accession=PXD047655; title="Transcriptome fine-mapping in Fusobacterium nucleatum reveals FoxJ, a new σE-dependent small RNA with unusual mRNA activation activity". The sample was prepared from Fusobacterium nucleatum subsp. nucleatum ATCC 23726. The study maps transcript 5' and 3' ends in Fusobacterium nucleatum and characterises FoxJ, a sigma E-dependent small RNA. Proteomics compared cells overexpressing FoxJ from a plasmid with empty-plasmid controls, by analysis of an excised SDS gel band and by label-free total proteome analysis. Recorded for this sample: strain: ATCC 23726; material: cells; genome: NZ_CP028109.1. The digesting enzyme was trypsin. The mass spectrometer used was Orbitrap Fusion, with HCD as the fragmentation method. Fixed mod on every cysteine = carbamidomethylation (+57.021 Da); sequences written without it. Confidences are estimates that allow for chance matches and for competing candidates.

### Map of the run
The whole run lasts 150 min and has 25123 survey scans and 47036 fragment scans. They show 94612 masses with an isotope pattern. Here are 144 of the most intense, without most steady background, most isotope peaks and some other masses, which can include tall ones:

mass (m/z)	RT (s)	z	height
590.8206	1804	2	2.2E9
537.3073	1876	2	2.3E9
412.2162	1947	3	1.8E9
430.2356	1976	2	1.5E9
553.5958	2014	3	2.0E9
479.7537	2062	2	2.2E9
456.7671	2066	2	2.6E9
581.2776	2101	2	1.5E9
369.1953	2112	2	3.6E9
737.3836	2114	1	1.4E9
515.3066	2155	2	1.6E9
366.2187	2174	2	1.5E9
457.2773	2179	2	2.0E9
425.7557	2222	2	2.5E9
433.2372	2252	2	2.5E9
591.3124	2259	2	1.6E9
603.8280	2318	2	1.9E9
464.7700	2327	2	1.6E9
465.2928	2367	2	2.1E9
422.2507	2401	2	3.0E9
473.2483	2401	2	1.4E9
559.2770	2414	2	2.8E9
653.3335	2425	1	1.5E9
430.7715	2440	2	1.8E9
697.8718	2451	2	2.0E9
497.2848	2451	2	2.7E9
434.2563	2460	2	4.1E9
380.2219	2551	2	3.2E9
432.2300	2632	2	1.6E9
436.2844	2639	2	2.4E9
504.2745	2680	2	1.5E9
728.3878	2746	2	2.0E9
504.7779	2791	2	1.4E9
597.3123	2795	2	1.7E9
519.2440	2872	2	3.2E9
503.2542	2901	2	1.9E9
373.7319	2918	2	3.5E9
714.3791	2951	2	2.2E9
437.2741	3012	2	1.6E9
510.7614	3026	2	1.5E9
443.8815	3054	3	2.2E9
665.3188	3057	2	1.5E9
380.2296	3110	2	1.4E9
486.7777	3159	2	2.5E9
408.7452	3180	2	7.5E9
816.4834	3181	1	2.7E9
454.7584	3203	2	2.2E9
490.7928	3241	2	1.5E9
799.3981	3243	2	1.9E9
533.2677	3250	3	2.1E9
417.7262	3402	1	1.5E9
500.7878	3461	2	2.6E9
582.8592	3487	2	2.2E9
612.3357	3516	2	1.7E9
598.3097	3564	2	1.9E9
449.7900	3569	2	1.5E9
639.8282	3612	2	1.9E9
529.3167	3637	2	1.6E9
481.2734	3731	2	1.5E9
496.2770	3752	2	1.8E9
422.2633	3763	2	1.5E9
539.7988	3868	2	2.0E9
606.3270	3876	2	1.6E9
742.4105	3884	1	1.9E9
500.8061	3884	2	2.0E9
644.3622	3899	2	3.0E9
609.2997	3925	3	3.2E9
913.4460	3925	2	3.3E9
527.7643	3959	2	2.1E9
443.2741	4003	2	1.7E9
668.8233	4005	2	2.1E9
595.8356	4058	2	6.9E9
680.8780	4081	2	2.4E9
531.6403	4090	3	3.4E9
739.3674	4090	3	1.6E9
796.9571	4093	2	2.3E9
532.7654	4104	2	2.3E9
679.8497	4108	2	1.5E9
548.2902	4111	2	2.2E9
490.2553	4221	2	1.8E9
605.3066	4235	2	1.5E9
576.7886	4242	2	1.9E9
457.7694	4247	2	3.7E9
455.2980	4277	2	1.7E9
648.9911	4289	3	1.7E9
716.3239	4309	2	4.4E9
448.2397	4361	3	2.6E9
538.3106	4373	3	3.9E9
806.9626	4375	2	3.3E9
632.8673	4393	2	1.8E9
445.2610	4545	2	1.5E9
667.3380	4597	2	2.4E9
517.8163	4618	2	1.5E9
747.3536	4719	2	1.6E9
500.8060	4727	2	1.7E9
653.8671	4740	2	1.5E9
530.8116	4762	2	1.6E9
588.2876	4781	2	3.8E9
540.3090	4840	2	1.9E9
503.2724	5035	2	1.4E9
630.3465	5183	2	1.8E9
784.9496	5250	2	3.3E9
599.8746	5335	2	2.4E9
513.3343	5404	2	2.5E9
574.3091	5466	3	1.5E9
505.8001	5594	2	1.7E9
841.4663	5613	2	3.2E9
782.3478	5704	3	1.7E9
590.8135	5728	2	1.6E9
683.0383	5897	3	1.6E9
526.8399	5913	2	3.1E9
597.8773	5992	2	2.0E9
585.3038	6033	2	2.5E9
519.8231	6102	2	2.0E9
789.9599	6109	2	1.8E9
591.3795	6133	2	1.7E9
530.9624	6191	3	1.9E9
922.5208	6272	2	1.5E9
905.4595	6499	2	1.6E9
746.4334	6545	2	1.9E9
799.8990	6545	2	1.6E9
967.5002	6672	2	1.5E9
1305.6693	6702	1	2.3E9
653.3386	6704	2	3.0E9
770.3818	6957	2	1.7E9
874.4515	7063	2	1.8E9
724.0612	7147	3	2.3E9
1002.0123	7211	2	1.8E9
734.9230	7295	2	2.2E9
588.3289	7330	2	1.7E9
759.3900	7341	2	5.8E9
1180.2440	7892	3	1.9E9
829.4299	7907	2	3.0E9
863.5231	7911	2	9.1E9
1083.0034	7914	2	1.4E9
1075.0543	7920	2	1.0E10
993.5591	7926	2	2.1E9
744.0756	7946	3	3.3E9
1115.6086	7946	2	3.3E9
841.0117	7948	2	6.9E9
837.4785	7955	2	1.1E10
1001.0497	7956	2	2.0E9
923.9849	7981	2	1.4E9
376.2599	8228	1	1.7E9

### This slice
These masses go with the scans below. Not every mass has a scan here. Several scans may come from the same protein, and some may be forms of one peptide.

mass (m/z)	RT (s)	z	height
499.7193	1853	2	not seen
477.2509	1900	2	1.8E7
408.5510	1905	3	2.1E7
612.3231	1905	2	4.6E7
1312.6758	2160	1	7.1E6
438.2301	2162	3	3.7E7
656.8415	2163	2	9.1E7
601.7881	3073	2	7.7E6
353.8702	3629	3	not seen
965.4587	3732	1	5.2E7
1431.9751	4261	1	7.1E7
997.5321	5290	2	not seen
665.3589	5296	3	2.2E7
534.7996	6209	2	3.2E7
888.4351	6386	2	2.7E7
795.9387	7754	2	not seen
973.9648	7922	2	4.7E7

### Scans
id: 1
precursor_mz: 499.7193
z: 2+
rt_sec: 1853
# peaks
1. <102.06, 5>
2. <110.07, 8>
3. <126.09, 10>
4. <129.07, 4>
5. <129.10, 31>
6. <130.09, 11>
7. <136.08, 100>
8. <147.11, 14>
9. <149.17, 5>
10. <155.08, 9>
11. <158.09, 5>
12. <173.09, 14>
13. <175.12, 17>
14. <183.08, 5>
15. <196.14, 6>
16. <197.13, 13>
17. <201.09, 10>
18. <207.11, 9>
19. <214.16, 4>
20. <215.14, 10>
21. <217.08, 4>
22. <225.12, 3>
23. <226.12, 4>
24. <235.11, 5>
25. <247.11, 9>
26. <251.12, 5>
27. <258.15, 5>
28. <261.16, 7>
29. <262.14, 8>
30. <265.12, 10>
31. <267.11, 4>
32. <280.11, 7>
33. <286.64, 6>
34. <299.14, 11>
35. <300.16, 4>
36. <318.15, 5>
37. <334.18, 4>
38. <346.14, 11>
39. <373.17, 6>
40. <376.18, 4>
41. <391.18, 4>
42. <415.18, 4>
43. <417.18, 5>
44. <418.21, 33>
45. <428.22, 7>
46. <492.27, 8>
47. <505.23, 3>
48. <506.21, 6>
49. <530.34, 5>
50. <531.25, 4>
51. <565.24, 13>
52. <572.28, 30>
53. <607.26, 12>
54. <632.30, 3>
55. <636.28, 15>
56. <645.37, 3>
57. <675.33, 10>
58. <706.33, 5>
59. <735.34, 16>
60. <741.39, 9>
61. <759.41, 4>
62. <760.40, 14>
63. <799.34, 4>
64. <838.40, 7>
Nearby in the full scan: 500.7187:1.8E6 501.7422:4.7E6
Peptide matches:
1. EYVTDEDK (prob. 99%)
Peak identities: y1 = 147.11, y2 = 262.14, y3 = 391.18, y4 = 506.21, y5 = 607.26, y6 = 706.33, y1-H2O = 129.10, y1-NH3 = 130.09, y3-H2O = 373.17, a1 = 102.06, a2 = 265.12, Y immonium = 136.08
Looks chimeric with: EAYAM(+15.99)GADR, charge 2, m/z 500.22; its peaks: y1 = 175.12, b2 = 201.09, y4 = 418.21, y5 = 565.24, y6 = 636.28, y7 = 799.34

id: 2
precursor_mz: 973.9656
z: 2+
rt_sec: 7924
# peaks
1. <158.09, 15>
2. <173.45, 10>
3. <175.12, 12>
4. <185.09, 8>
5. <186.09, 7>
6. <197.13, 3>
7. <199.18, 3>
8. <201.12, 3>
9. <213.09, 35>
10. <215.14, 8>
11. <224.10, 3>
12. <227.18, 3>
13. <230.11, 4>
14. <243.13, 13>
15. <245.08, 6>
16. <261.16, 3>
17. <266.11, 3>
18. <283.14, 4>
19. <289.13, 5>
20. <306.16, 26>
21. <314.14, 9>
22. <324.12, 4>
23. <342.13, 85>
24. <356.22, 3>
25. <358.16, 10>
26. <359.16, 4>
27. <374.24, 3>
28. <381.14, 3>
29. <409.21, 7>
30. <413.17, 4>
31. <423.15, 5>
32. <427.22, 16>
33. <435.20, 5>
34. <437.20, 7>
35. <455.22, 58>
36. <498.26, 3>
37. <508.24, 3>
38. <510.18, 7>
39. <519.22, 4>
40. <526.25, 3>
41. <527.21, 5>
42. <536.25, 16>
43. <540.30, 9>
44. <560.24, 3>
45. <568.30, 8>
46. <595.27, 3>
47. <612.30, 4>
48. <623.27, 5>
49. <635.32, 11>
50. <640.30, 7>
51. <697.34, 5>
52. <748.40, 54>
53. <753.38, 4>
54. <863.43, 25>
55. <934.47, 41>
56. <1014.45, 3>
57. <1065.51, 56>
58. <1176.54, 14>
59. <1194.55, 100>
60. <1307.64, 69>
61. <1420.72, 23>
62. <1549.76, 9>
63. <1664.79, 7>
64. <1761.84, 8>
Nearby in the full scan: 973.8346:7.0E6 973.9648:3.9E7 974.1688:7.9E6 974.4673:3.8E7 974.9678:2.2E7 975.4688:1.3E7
Peptide matches:
1. NAPDELIEMADLVTEMR (prob. 99%)
Peak identities: y1 = 175.12, y2 = 306.16, y3 = 435.20, y4 = 536.25, y5 = 635.32, y6 = 748.40, y7 = 863.43, y8 = 934.47, y9 = 1065.51, y10 = 1194.55, y11 = 1307.64, y12 = 1420.72, y13 = 1549.76, y14 = 1664.79, y15 = 1761.84, b2 = 186.09, b3 = 283.14, b5 = 527.21, b6 = 640.30, b7 = 753.38, y2-NH3 = 289.13, y4-NH3 = 519.22, y10-H2O = 1176.54, b3-NH3 = 266.11, b4-NH3 = 381.14, b5-NH3 = 510.18, b6-NH3 = 623.27, a2 = 158.09, a6 = 612.30, int PD-CO = 185.09, int LI-CO = 199.18, int VT = 201.12, int PD = 213.09, int EL-CO = 215.14, int LI = 227.18, int EL = 243.13, int DE = 245.08, int PDE-H2O = 324.12, int PDE = 342.13, int ELI = 356.22, int DEL = 358.16, int APDE = 413.17, int PDEL = 455.22, int PDELI = 568.30, int PDELIE = 697.34

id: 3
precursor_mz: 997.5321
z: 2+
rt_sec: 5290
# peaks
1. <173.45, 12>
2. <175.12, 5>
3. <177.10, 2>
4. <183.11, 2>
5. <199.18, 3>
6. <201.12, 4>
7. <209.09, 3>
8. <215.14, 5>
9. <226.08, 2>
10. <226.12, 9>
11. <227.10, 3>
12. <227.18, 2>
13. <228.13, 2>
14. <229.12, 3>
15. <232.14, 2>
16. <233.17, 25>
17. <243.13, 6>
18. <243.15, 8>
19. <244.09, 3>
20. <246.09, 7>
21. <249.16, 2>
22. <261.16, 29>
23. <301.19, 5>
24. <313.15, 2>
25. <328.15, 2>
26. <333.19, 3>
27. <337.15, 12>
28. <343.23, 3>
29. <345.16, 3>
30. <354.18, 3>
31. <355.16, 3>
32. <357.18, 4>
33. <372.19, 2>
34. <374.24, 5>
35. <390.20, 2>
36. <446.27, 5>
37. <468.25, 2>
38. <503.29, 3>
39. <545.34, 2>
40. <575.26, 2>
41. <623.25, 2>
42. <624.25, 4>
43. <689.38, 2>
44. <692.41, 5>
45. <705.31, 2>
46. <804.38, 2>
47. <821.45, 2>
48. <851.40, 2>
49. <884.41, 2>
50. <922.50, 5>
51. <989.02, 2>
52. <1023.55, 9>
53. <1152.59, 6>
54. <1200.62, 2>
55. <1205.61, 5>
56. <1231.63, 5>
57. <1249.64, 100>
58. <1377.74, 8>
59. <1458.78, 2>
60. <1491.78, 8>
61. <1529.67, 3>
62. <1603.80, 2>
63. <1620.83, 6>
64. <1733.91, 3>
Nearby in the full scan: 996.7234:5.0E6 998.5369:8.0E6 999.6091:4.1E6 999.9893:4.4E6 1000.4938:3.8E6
Peptide matches:
1. FLIENKPETTEFVLTGR (prob. 99%)
Peak identities: y1 = 175.12, y2 = 232.14, y3 = 333.19, y4 = 446.27, y5 = 545.34, y6 = 692.41, y7 = 821.45, y8 = 922.50, y9 = 1023.55, y10 = 1152.59, y11 = 1249.64, y12 = 1377.74, y12^2 = 689.38, y13 = 1491.78, y14 = 1620.83, y15 = 1733.91, b2 = 261.16, b3 = 374.24, b4 = 503.29, y11-H2O = 1231.63, y14-NH3 = 1603.80, a2 = 233.17, precursor-NH3^2 = 989.02, int LI-CO = 199.18, int PE-H2O = 209.09, int LT = 215.14, int EN-H2O = 226.08, int PE = 227.10, int LI = 227.18, int IE = 243.13, int NK = 243.15, int EN = 244.09, int PET = 328.15, int ENK-H2O = 354.18, int IEN = 357.18, int ENK = 372.19, int PETTEF = 705.31

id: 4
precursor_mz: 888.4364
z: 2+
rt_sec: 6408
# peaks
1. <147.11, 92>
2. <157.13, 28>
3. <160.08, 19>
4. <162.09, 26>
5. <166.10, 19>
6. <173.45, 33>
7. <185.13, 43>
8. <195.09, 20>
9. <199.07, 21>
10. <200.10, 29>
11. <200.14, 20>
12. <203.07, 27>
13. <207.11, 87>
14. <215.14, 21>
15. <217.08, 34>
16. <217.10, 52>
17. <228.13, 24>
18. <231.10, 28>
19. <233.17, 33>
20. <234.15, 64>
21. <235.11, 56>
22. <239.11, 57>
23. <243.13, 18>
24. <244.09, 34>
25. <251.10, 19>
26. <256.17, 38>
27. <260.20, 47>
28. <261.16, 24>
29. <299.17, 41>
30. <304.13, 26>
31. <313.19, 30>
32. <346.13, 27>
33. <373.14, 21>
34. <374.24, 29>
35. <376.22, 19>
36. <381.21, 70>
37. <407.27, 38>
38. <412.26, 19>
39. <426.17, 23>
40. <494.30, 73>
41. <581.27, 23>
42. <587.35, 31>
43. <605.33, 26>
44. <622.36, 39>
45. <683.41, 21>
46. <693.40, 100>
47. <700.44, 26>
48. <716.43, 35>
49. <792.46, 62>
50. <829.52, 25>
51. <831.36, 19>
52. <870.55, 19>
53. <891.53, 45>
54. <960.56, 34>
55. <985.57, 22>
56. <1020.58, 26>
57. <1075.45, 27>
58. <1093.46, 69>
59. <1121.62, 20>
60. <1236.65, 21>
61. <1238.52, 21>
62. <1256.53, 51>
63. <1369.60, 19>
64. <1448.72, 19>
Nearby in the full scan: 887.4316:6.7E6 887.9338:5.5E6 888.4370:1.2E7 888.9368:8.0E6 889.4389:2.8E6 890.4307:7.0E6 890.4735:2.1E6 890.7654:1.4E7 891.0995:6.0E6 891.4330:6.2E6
Peptide matches:
1. HTGEGVSYFDYIFIK (prob. 99%)
Peak identities: y1 = 147.11, y2 = 260.20, y3 = 407.27, y5 = 683.41, b2 = 239.11, b6 = 581.27, b8 = 831.36, b10 = 1093.46, b11 = 1256.53, b12 = 1369.60, b10-H2O = 1075.45, b11-H2O = 1238.52, int GEG = 244.09, int YFD = 426.17

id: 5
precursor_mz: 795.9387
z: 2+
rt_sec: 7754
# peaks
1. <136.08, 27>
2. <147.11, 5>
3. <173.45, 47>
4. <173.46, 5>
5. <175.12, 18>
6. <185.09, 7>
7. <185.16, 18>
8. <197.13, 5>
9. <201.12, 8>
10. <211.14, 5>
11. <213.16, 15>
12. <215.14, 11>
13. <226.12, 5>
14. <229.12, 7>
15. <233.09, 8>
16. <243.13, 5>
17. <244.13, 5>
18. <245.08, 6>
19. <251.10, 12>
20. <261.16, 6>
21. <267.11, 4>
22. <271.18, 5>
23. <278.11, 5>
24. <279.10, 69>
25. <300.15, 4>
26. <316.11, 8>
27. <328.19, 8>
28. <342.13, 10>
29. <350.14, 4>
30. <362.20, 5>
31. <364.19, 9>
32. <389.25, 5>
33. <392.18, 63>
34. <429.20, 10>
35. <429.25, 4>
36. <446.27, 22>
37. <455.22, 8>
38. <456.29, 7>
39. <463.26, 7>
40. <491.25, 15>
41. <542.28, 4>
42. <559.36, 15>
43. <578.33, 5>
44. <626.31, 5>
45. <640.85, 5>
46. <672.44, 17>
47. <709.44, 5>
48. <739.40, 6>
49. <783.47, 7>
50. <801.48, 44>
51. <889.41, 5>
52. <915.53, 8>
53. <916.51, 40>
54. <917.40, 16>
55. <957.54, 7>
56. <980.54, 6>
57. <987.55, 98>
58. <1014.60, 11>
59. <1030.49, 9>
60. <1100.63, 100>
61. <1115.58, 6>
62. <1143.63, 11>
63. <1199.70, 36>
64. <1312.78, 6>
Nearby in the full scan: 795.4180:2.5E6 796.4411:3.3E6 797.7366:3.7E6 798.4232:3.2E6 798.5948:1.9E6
Peptide matches:
1. YDIVIADEILGTLR (prob. 99%)
Peak identities: y1 = 175.12, y3 = 389.25, y4 = 446.27, y5 = 559.36, y6 = 672.44, y7 = 801.48, y8 = 916.51, y9 = 987.55, y10 = 1100.63, y11 = 1199.70, y12 = 1312.78, b2 = 279.10, b3 = 392.18, b4 = 491.25, y2-NH3 = 271.18, y4-NH3 = 429.25, y7-H2O = 783.47, a2 = 251.10, a3 = 364.19, a4 = 463.26, int IV-CO = 185.16, int TL-H2O = 197.13, int DI-CO = 201.12, int IV = 213.16, int TL = 215.14, int DI = 229.12, int EI = 243.13, int DE = 245.08, int IAD = 300.15, int ADE = 316.11, int DIV = 328.19, int IADE = 429.20, Y immonium = 136.08

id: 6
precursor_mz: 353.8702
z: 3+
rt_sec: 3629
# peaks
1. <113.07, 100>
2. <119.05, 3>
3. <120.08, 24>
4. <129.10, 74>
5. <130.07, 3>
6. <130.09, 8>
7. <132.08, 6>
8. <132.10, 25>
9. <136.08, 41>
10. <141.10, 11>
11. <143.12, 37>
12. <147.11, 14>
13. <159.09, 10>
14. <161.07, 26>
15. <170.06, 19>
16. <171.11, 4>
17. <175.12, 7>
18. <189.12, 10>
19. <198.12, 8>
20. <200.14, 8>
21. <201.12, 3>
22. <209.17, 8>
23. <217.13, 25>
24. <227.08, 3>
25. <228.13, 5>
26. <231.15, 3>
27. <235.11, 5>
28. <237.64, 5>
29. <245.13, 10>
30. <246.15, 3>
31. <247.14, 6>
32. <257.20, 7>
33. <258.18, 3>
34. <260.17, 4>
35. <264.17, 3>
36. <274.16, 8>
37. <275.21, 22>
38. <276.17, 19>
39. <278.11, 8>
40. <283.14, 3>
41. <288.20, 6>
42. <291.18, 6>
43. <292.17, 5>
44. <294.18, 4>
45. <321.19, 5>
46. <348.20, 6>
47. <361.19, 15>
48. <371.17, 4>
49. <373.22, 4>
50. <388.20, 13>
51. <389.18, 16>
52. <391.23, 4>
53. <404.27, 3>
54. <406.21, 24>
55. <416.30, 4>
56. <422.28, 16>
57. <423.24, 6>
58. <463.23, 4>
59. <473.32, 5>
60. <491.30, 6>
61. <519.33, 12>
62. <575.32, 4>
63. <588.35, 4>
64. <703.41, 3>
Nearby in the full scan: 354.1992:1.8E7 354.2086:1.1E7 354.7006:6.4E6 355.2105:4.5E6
Peptide matches:
1. KKPMTVAER (prob. 50%)
Peak identities: y1 = 175.12, y4^2 = 237.64, y5 = 575.32, b2 = 257.20, b2^2 = 129.10

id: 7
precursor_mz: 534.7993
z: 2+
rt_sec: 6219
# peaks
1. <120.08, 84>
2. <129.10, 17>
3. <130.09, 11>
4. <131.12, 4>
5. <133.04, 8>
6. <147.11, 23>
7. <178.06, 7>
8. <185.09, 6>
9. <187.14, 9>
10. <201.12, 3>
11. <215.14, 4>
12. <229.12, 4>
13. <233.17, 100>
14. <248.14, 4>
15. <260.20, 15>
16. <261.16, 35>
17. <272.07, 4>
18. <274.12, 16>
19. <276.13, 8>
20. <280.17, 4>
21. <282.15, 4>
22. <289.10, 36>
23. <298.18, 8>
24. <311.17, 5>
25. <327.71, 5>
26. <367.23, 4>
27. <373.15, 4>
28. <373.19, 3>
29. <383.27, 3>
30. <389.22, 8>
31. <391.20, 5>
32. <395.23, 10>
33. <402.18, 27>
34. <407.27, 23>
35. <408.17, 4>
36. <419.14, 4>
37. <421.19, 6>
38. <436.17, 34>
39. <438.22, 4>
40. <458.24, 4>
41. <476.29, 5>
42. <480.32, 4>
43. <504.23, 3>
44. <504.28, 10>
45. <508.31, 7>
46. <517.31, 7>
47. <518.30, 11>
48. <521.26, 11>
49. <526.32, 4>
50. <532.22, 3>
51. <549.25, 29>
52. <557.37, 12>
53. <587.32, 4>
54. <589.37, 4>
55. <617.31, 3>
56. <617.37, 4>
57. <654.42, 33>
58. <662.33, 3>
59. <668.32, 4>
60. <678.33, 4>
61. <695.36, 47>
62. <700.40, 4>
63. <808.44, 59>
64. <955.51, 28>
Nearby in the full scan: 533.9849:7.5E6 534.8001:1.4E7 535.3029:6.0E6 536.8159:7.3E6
Peptide matches:
1. IFLCQFLK (prob. 90%)
Peak identities: y1 = 147.11, y2 = 260.20, y3 = 407.27, y5 = 695.36, y6 = 808.44, y7 = 955.51, b2 = 261.16, b5 = 662.33, y1-H2O = 129.10, y1-NH3 = 130.09, y4-H2O = 517.31, y4-NH3 = 518.30, y5-NH3 = 678.33, a2 = 233.17, int QF-CO = 248.14, int LC = 274.12, int QF = 276.13, int CQ = 289.10, int QFL = 389.22, int LCQ = 402.18, int FLC = 421.19, int CQF = 436.17, int FLCQ = 549.25, F immonium = 120.08, C(cam) immonium = 133.04
Looks chimeric with: KFDIITLDPPSLIK, charge 3, m/z 533.98; its peaks: b3 = 391.20, b4 = 504.28, y5 = 557.37, b5 = 617.37, y6 = 654.42

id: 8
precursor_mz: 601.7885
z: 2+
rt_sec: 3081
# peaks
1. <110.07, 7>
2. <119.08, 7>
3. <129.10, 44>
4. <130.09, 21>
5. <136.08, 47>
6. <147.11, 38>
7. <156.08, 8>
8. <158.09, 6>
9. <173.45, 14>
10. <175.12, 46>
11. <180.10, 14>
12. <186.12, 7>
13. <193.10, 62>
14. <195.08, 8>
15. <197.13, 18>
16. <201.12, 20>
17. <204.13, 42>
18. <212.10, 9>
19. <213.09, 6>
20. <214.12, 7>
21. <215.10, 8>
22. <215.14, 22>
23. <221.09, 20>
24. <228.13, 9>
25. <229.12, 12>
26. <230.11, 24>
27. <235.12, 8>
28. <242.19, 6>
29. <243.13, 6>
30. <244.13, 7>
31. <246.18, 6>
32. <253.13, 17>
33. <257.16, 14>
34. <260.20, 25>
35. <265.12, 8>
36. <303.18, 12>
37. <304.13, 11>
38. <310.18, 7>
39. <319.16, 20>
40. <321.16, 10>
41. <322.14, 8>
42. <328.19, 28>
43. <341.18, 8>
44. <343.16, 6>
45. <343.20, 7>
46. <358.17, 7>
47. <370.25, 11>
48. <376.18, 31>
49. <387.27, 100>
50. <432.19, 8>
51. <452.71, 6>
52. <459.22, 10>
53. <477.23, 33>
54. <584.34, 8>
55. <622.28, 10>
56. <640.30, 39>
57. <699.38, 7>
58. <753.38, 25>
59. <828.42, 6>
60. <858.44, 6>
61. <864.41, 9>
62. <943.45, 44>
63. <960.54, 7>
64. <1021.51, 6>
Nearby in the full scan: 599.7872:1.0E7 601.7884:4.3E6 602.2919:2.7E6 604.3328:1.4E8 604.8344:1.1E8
Peptide matches:
1. GYTQIYTGN(+0.98)GK (prob. 99%)
Peak identities: y1 = 147.11, y2 = 204.13, y3 = 319.16, y4 = 376.18, y5 = 477.23, y6 = 640.30, y7 = 753.38, b2 = 221.09, b3 = 322.14, y1-H2O = 129.10, y1-NH3 = 130.09, y2-H2O = 186.12, y4-H2O = 358.17, y5-H2O = 459.22, y5-H2O^2 = 230.11, y6-H2O = 622.28, y8-NH3 = 864.41, b3-H2O = 304.13, b4-H2O = 432.19, a2 = 193.10, int YT = 265.12, int TQI = 343.20, Y immonium = 136.08

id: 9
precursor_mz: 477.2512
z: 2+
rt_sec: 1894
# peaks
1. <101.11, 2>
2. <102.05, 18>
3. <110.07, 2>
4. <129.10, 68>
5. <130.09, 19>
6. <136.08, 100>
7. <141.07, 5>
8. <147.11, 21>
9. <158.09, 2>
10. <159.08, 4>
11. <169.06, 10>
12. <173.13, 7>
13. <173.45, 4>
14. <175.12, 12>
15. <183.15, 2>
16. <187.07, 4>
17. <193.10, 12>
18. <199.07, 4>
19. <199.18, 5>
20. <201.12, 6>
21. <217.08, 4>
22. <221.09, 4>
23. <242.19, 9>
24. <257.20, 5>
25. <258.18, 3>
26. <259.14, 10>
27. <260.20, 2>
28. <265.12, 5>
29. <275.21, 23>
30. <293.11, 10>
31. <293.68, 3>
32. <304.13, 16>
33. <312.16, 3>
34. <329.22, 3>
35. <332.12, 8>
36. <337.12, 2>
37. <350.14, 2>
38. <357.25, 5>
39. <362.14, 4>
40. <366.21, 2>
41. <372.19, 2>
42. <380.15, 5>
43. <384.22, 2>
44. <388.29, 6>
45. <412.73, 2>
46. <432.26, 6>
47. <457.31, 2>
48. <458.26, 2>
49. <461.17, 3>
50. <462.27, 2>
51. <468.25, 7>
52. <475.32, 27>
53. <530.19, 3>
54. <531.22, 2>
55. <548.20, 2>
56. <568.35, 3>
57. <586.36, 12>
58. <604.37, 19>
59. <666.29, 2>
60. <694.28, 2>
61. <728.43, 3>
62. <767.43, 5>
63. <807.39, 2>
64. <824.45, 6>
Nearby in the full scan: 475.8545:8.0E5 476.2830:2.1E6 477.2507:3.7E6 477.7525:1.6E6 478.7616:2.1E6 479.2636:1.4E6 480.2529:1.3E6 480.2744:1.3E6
Peptide matches:
1. EGYESLKK (prob. 99%)
Peak identities: y1 = 147.11, y2 = 275.21, y3 = 388.29, y4 = 475.32, y5 = 604.37, y6 = 767.43, y6^2 = 384.22, y7 = 824.45, y7^2 = 412.73, b2 = 187.07, b3 = 350.14, b7 = 807.39, y1-H2O = 129.10, y1-NH3 = 130.09, y2-H2O = 257.20, y2-NH3 = 258.18, y4-H2O = 457.31, y5-H2O = 586.36, y5-H2O^2 = 293.68, b2-H2O = 169.06, b3-H2O = 332.12, b4-H2O = 461.17, b5-H2O = 548.20, a1 = 102.05, a2 = 159.08, precursor-H2O^2 = 468.25, int SL-CO = 173.13, int GY-CO = 193.10, int ES-H2O = 199.07, int SL = 201.12, int ES = 217.08, int GY = 221.09, int LK = 242.19, int YE-CO = 265.12, int YE = 293.11, int SLK = 329.22, int YES-H2O = 362.14, int YES = 380.15, int ESLK = 458.26, K immonium = 101.11, Y immonium = 136.08

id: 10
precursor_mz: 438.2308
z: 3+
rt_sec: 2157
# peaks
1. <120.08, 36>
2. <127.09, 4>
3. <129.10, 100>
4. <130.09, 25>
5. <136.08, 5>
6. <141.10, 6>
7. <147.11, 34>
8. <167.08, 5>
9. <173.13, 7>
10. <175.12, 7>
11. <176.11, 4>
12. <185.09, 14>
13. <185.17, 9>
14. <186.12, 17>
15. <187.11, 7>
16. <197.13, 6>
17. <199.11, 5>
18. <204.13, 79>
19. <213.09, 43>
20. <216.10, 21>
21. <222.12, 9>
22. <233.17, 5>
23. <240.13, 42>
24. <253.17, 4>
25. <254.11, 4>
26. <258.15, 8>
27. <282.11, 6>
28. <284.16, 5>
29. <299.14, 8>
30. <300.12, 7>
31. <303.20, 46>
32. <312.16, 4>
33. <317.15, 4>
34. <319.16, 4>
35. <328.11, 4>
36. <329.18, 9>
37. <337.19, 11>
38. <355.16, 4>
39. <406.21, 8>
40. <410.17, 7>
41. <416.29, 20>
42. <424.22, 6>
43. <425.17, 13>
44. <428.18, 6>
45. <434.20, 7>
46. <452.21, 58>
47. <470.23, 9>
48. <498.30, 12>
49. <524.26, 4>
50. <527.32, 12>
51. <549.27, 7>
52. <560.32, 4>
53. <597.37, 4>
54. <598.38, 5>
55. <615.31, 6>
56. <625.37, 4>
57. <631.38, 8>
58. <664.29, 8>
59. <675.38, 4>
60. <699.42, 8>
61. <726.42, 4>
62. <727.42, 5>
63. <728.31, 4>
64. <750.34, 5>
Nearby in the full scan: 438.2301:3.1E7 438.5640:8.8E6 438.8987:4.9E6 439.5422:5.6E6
Peptide matches:
1. EKPDPDSQIVGK (prob. 99%)
Peak identities: y1 = 147.11, y2 = 204.13, y3 = 303.20, y4 = 416.29, y6 = 631.38, b2 = 258.15, b4 = 470.23, y1-H2O = 129.10, y1-NH3 = 130.09, y2-H2O = 186.12, y2-NH3 = 187.11, y5-NH3 = 527.32, b2-H2O = 240.13, b3-H2O = 337.19, b4-H2O = 452.21, b5-H2O = 549.27, b6-H2O = 664.29, int PD-CO = 185.09, int PD = 213.09, int SQ = 216.10, int PDS-H2O = 282.11, int PDS = 300.12, int DPD = 328.11, int SQI = 329.18, int PDPD = 425.17, int PDSQ = 428.18

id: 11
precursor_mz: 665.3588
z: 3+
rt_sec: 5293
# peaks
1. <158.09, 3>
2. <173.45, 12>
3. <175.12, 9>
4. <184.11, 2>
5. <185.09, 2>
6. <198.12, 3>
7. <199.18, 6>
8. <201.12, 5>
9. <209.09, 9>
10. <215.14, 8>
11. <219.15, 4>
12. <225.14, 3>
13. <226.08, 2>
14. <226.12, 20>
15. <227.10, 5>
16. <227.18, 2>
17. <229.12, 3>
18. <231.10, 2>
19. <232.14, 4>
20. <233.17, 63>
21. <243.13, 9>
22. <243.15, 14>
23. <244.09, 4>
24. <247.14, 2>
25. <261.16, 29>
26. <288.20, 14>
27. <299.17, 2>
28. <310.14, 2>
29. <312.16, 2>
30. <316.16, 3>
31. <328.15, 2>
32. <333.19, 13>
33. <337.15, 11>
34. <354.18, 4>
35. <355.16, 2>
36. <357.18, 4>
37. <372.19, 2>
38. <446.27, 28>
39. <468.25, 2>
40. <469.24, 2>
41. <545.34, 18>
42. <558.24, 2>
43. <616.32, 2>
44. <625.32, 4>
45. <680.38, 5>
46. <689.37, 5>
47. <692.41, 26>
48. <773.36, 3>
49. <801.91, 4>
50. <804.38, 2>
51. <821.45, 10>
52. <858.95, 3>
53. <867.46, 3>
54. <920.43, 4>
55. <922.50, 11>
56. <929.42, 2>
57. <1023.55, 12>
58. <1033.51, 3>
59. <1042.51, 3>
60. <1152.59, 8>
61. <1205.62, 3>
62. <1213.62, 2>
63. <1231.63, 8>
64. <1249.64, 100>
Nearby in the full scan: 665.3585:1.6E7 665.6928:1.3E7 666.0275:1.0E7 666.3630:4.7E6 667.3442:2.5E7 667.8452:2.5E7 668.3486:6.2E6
The same neutral mass as scan 3, at another charge and at about the same time. Recurring here: that scan's y5, y6, y7, y8, y9, y10, y11 and y12^2.
Peptide matches:
1. FLIENKPETTEFVLTGR (prob. 99%)
Peak identities: y1 = 175.12, y2 = 232.14, y3 = 333.19, y4 = 446.27, y5 = 545.34, y6 = 692.41, y7 = 821.45, y8 = 922.50, y9 = 1023.55, y10 = 1152.59, y11 = 1249.64, y11^2 = 625.32, y12^2 = 689.37, y15^2 = 867.46, b2 = 261.16, y1-NH3 = 158.09, y3-NH3 = 316.16, y11-H2O = 1231.63, y11-H2O^2 = 616.32, y14-H2O^2 = 801.91, y15-NH3^2 = 858.95, a2 = 233.17, int LI-CO = 199.18, int PE-H2O = 209.09, int LT = 215.14, int FV-CO = 219.15, int EN-H2O = 226.08, int PE = 227.10, int LI = 227.18, int ET = 231.10, int IE = 243.13, int NK = 243.15, int EN = 244.09, int FV = 247.14, int PET-H2O = 310.14, int PET = 328.15, int ENK-H2O = 354.18, int IEN = 357.18, int ENK = 372.19, int ENKP = 469.24, int PETTE = 558.24

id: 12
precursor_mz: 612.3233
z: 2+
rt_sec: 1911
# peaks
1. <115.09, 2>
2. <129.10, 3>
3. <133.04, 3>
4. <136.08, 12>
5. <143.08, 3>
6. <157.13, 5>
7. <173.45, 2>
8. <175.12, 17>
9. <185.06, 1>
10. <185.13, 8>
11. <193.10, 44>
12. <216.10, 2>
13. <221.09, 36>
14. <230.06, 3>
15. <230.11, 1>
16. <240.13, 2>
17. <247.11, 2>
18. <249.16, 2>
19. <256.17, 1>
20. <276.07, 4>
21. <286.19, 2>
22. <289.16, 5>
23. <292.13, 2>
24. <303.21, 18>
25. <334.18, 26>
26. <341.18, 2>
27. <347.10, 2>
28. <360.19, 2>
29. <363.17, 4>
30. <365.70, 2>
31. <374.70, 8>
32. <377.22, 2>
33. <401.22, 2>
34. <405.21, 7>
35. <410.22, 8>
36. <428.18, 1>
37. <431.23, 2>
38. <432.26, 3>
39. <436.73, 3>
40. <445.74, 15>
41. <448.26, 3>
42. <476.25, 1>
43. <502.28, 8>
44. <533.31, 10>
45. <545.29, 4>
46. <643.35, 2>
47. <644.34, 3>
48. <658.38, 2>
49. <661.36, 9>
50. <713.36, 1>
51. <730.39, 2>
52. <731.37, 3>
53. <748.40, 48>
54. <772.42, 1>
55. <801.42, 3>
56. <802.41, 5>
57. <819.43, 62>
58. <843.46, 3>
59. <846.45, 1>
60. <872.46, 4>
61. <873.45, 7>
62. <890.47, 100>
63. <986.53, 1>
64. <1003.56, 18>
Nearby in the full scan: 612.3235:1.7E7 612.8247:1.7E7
Peptide matches:
1. GYIAASQTEKR (prob. 99%)
Peak identities: y1 = 175.12, y2 = 303.21, y3 = 432.26, y4 = 533.31, y5 = 661.36, y6 = 748.40, y6^2 = 374.70, y7 = 819.43, y7^2 = 410.22, y8 = 890.47, y8^2 = 445.74, y9 = 1003.56, y9^2 = 502.28, b2 = 221.09, b3 = 334.18, b4 = 405.21, b5 = 476.25, y2-NH3 = 286.19, y5-H2O = 643.35, y5-NH3 = 644.34, y6-H2O = 730.39, y6-NH3 = 731.37, y6-H2O^2 = 365.70, y7-H2O = 801.42, y7-NH3 = 802.41, y7-H2O^2 = 401.22, y8-H2O = 872.46, y8-NH3 = 873.45, y8-H2O^2 = 436.73, y9-NH3 = 986.53, a2 = 193.10, a4 = 377.22, a5 = 448.26, int AA-CO = 115.09, int AA = 143.08, int IA-CO = 157.13, int IA = 185.13, int SQ = 216.10, int QT = 230.11, int IAA = 256.17, Y immonium = 136.08

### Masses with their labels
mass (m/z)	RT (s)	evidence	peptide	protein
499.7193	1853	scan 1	EYVTDEDK	cobO
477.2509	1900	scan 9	EGYESLKK	cobO
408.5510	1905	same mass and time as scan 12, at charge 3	GYIAASQTEKR	SH3b domain-containing protein (D5RC10)
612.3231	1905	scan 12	GYIAASQTEKR	SH3b domain-containing protein (D5RC10)
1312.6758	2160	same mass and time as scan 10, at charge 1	EKPDPDSQIVGK	SH3b domain-containing protein (D5RC10)
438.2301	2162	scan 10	EKPDPDSQIVGK	SH3b domain-containing protein (D5RC10)
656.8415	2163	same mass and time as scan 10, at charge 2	EKPDPDSQIVGK	SH3b domain-containing protein (D5RC10)
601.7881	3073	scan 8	GYTQIYTGN(+0.98)GK	cobO
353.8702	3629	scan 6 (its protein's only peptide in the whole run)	KKPMTVAER (only a guess)	Phage replisome organiser N-terminal domain-containing protein (A0A323UBI2), if the peptide is right (rests on one peptide)
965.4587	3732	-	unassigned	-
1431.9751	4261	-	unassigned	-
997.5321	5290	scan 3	FLIENKPETTEFVLTGR	cobO
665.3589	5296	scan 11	FLIENKPETTEFVLTGR	cobO
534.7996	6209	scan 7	IFLCQFLK	cobO
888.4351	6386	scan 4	HTGEGVSYFDYIFIK	SH3b domain-containing protein (D5RC10)
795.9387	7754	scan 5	YDIVIADEILGTLR	cobO
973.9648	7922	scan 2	NAPDELIEMADLVTEMR	cobO

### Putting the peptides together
- Scans 1, 2, 3, 5, 7, 8, 9 and 11: 7 peptides of Putative cob(I)yrinic acid a,c-diamide adenosyltransferase (cobO, D5RFR4). These scans cover residues 4-14, 34-41, 72-79, 84-91, 98-111 and 122-155 of its 173 residues.
- Scans 4, 10 and 12: 3 peptides of SH3b domain-containing protein (HMPREF0397_0745, D5RC10). These scans cover residues 58-72, 80-91 and 122-132 of its 400 residues.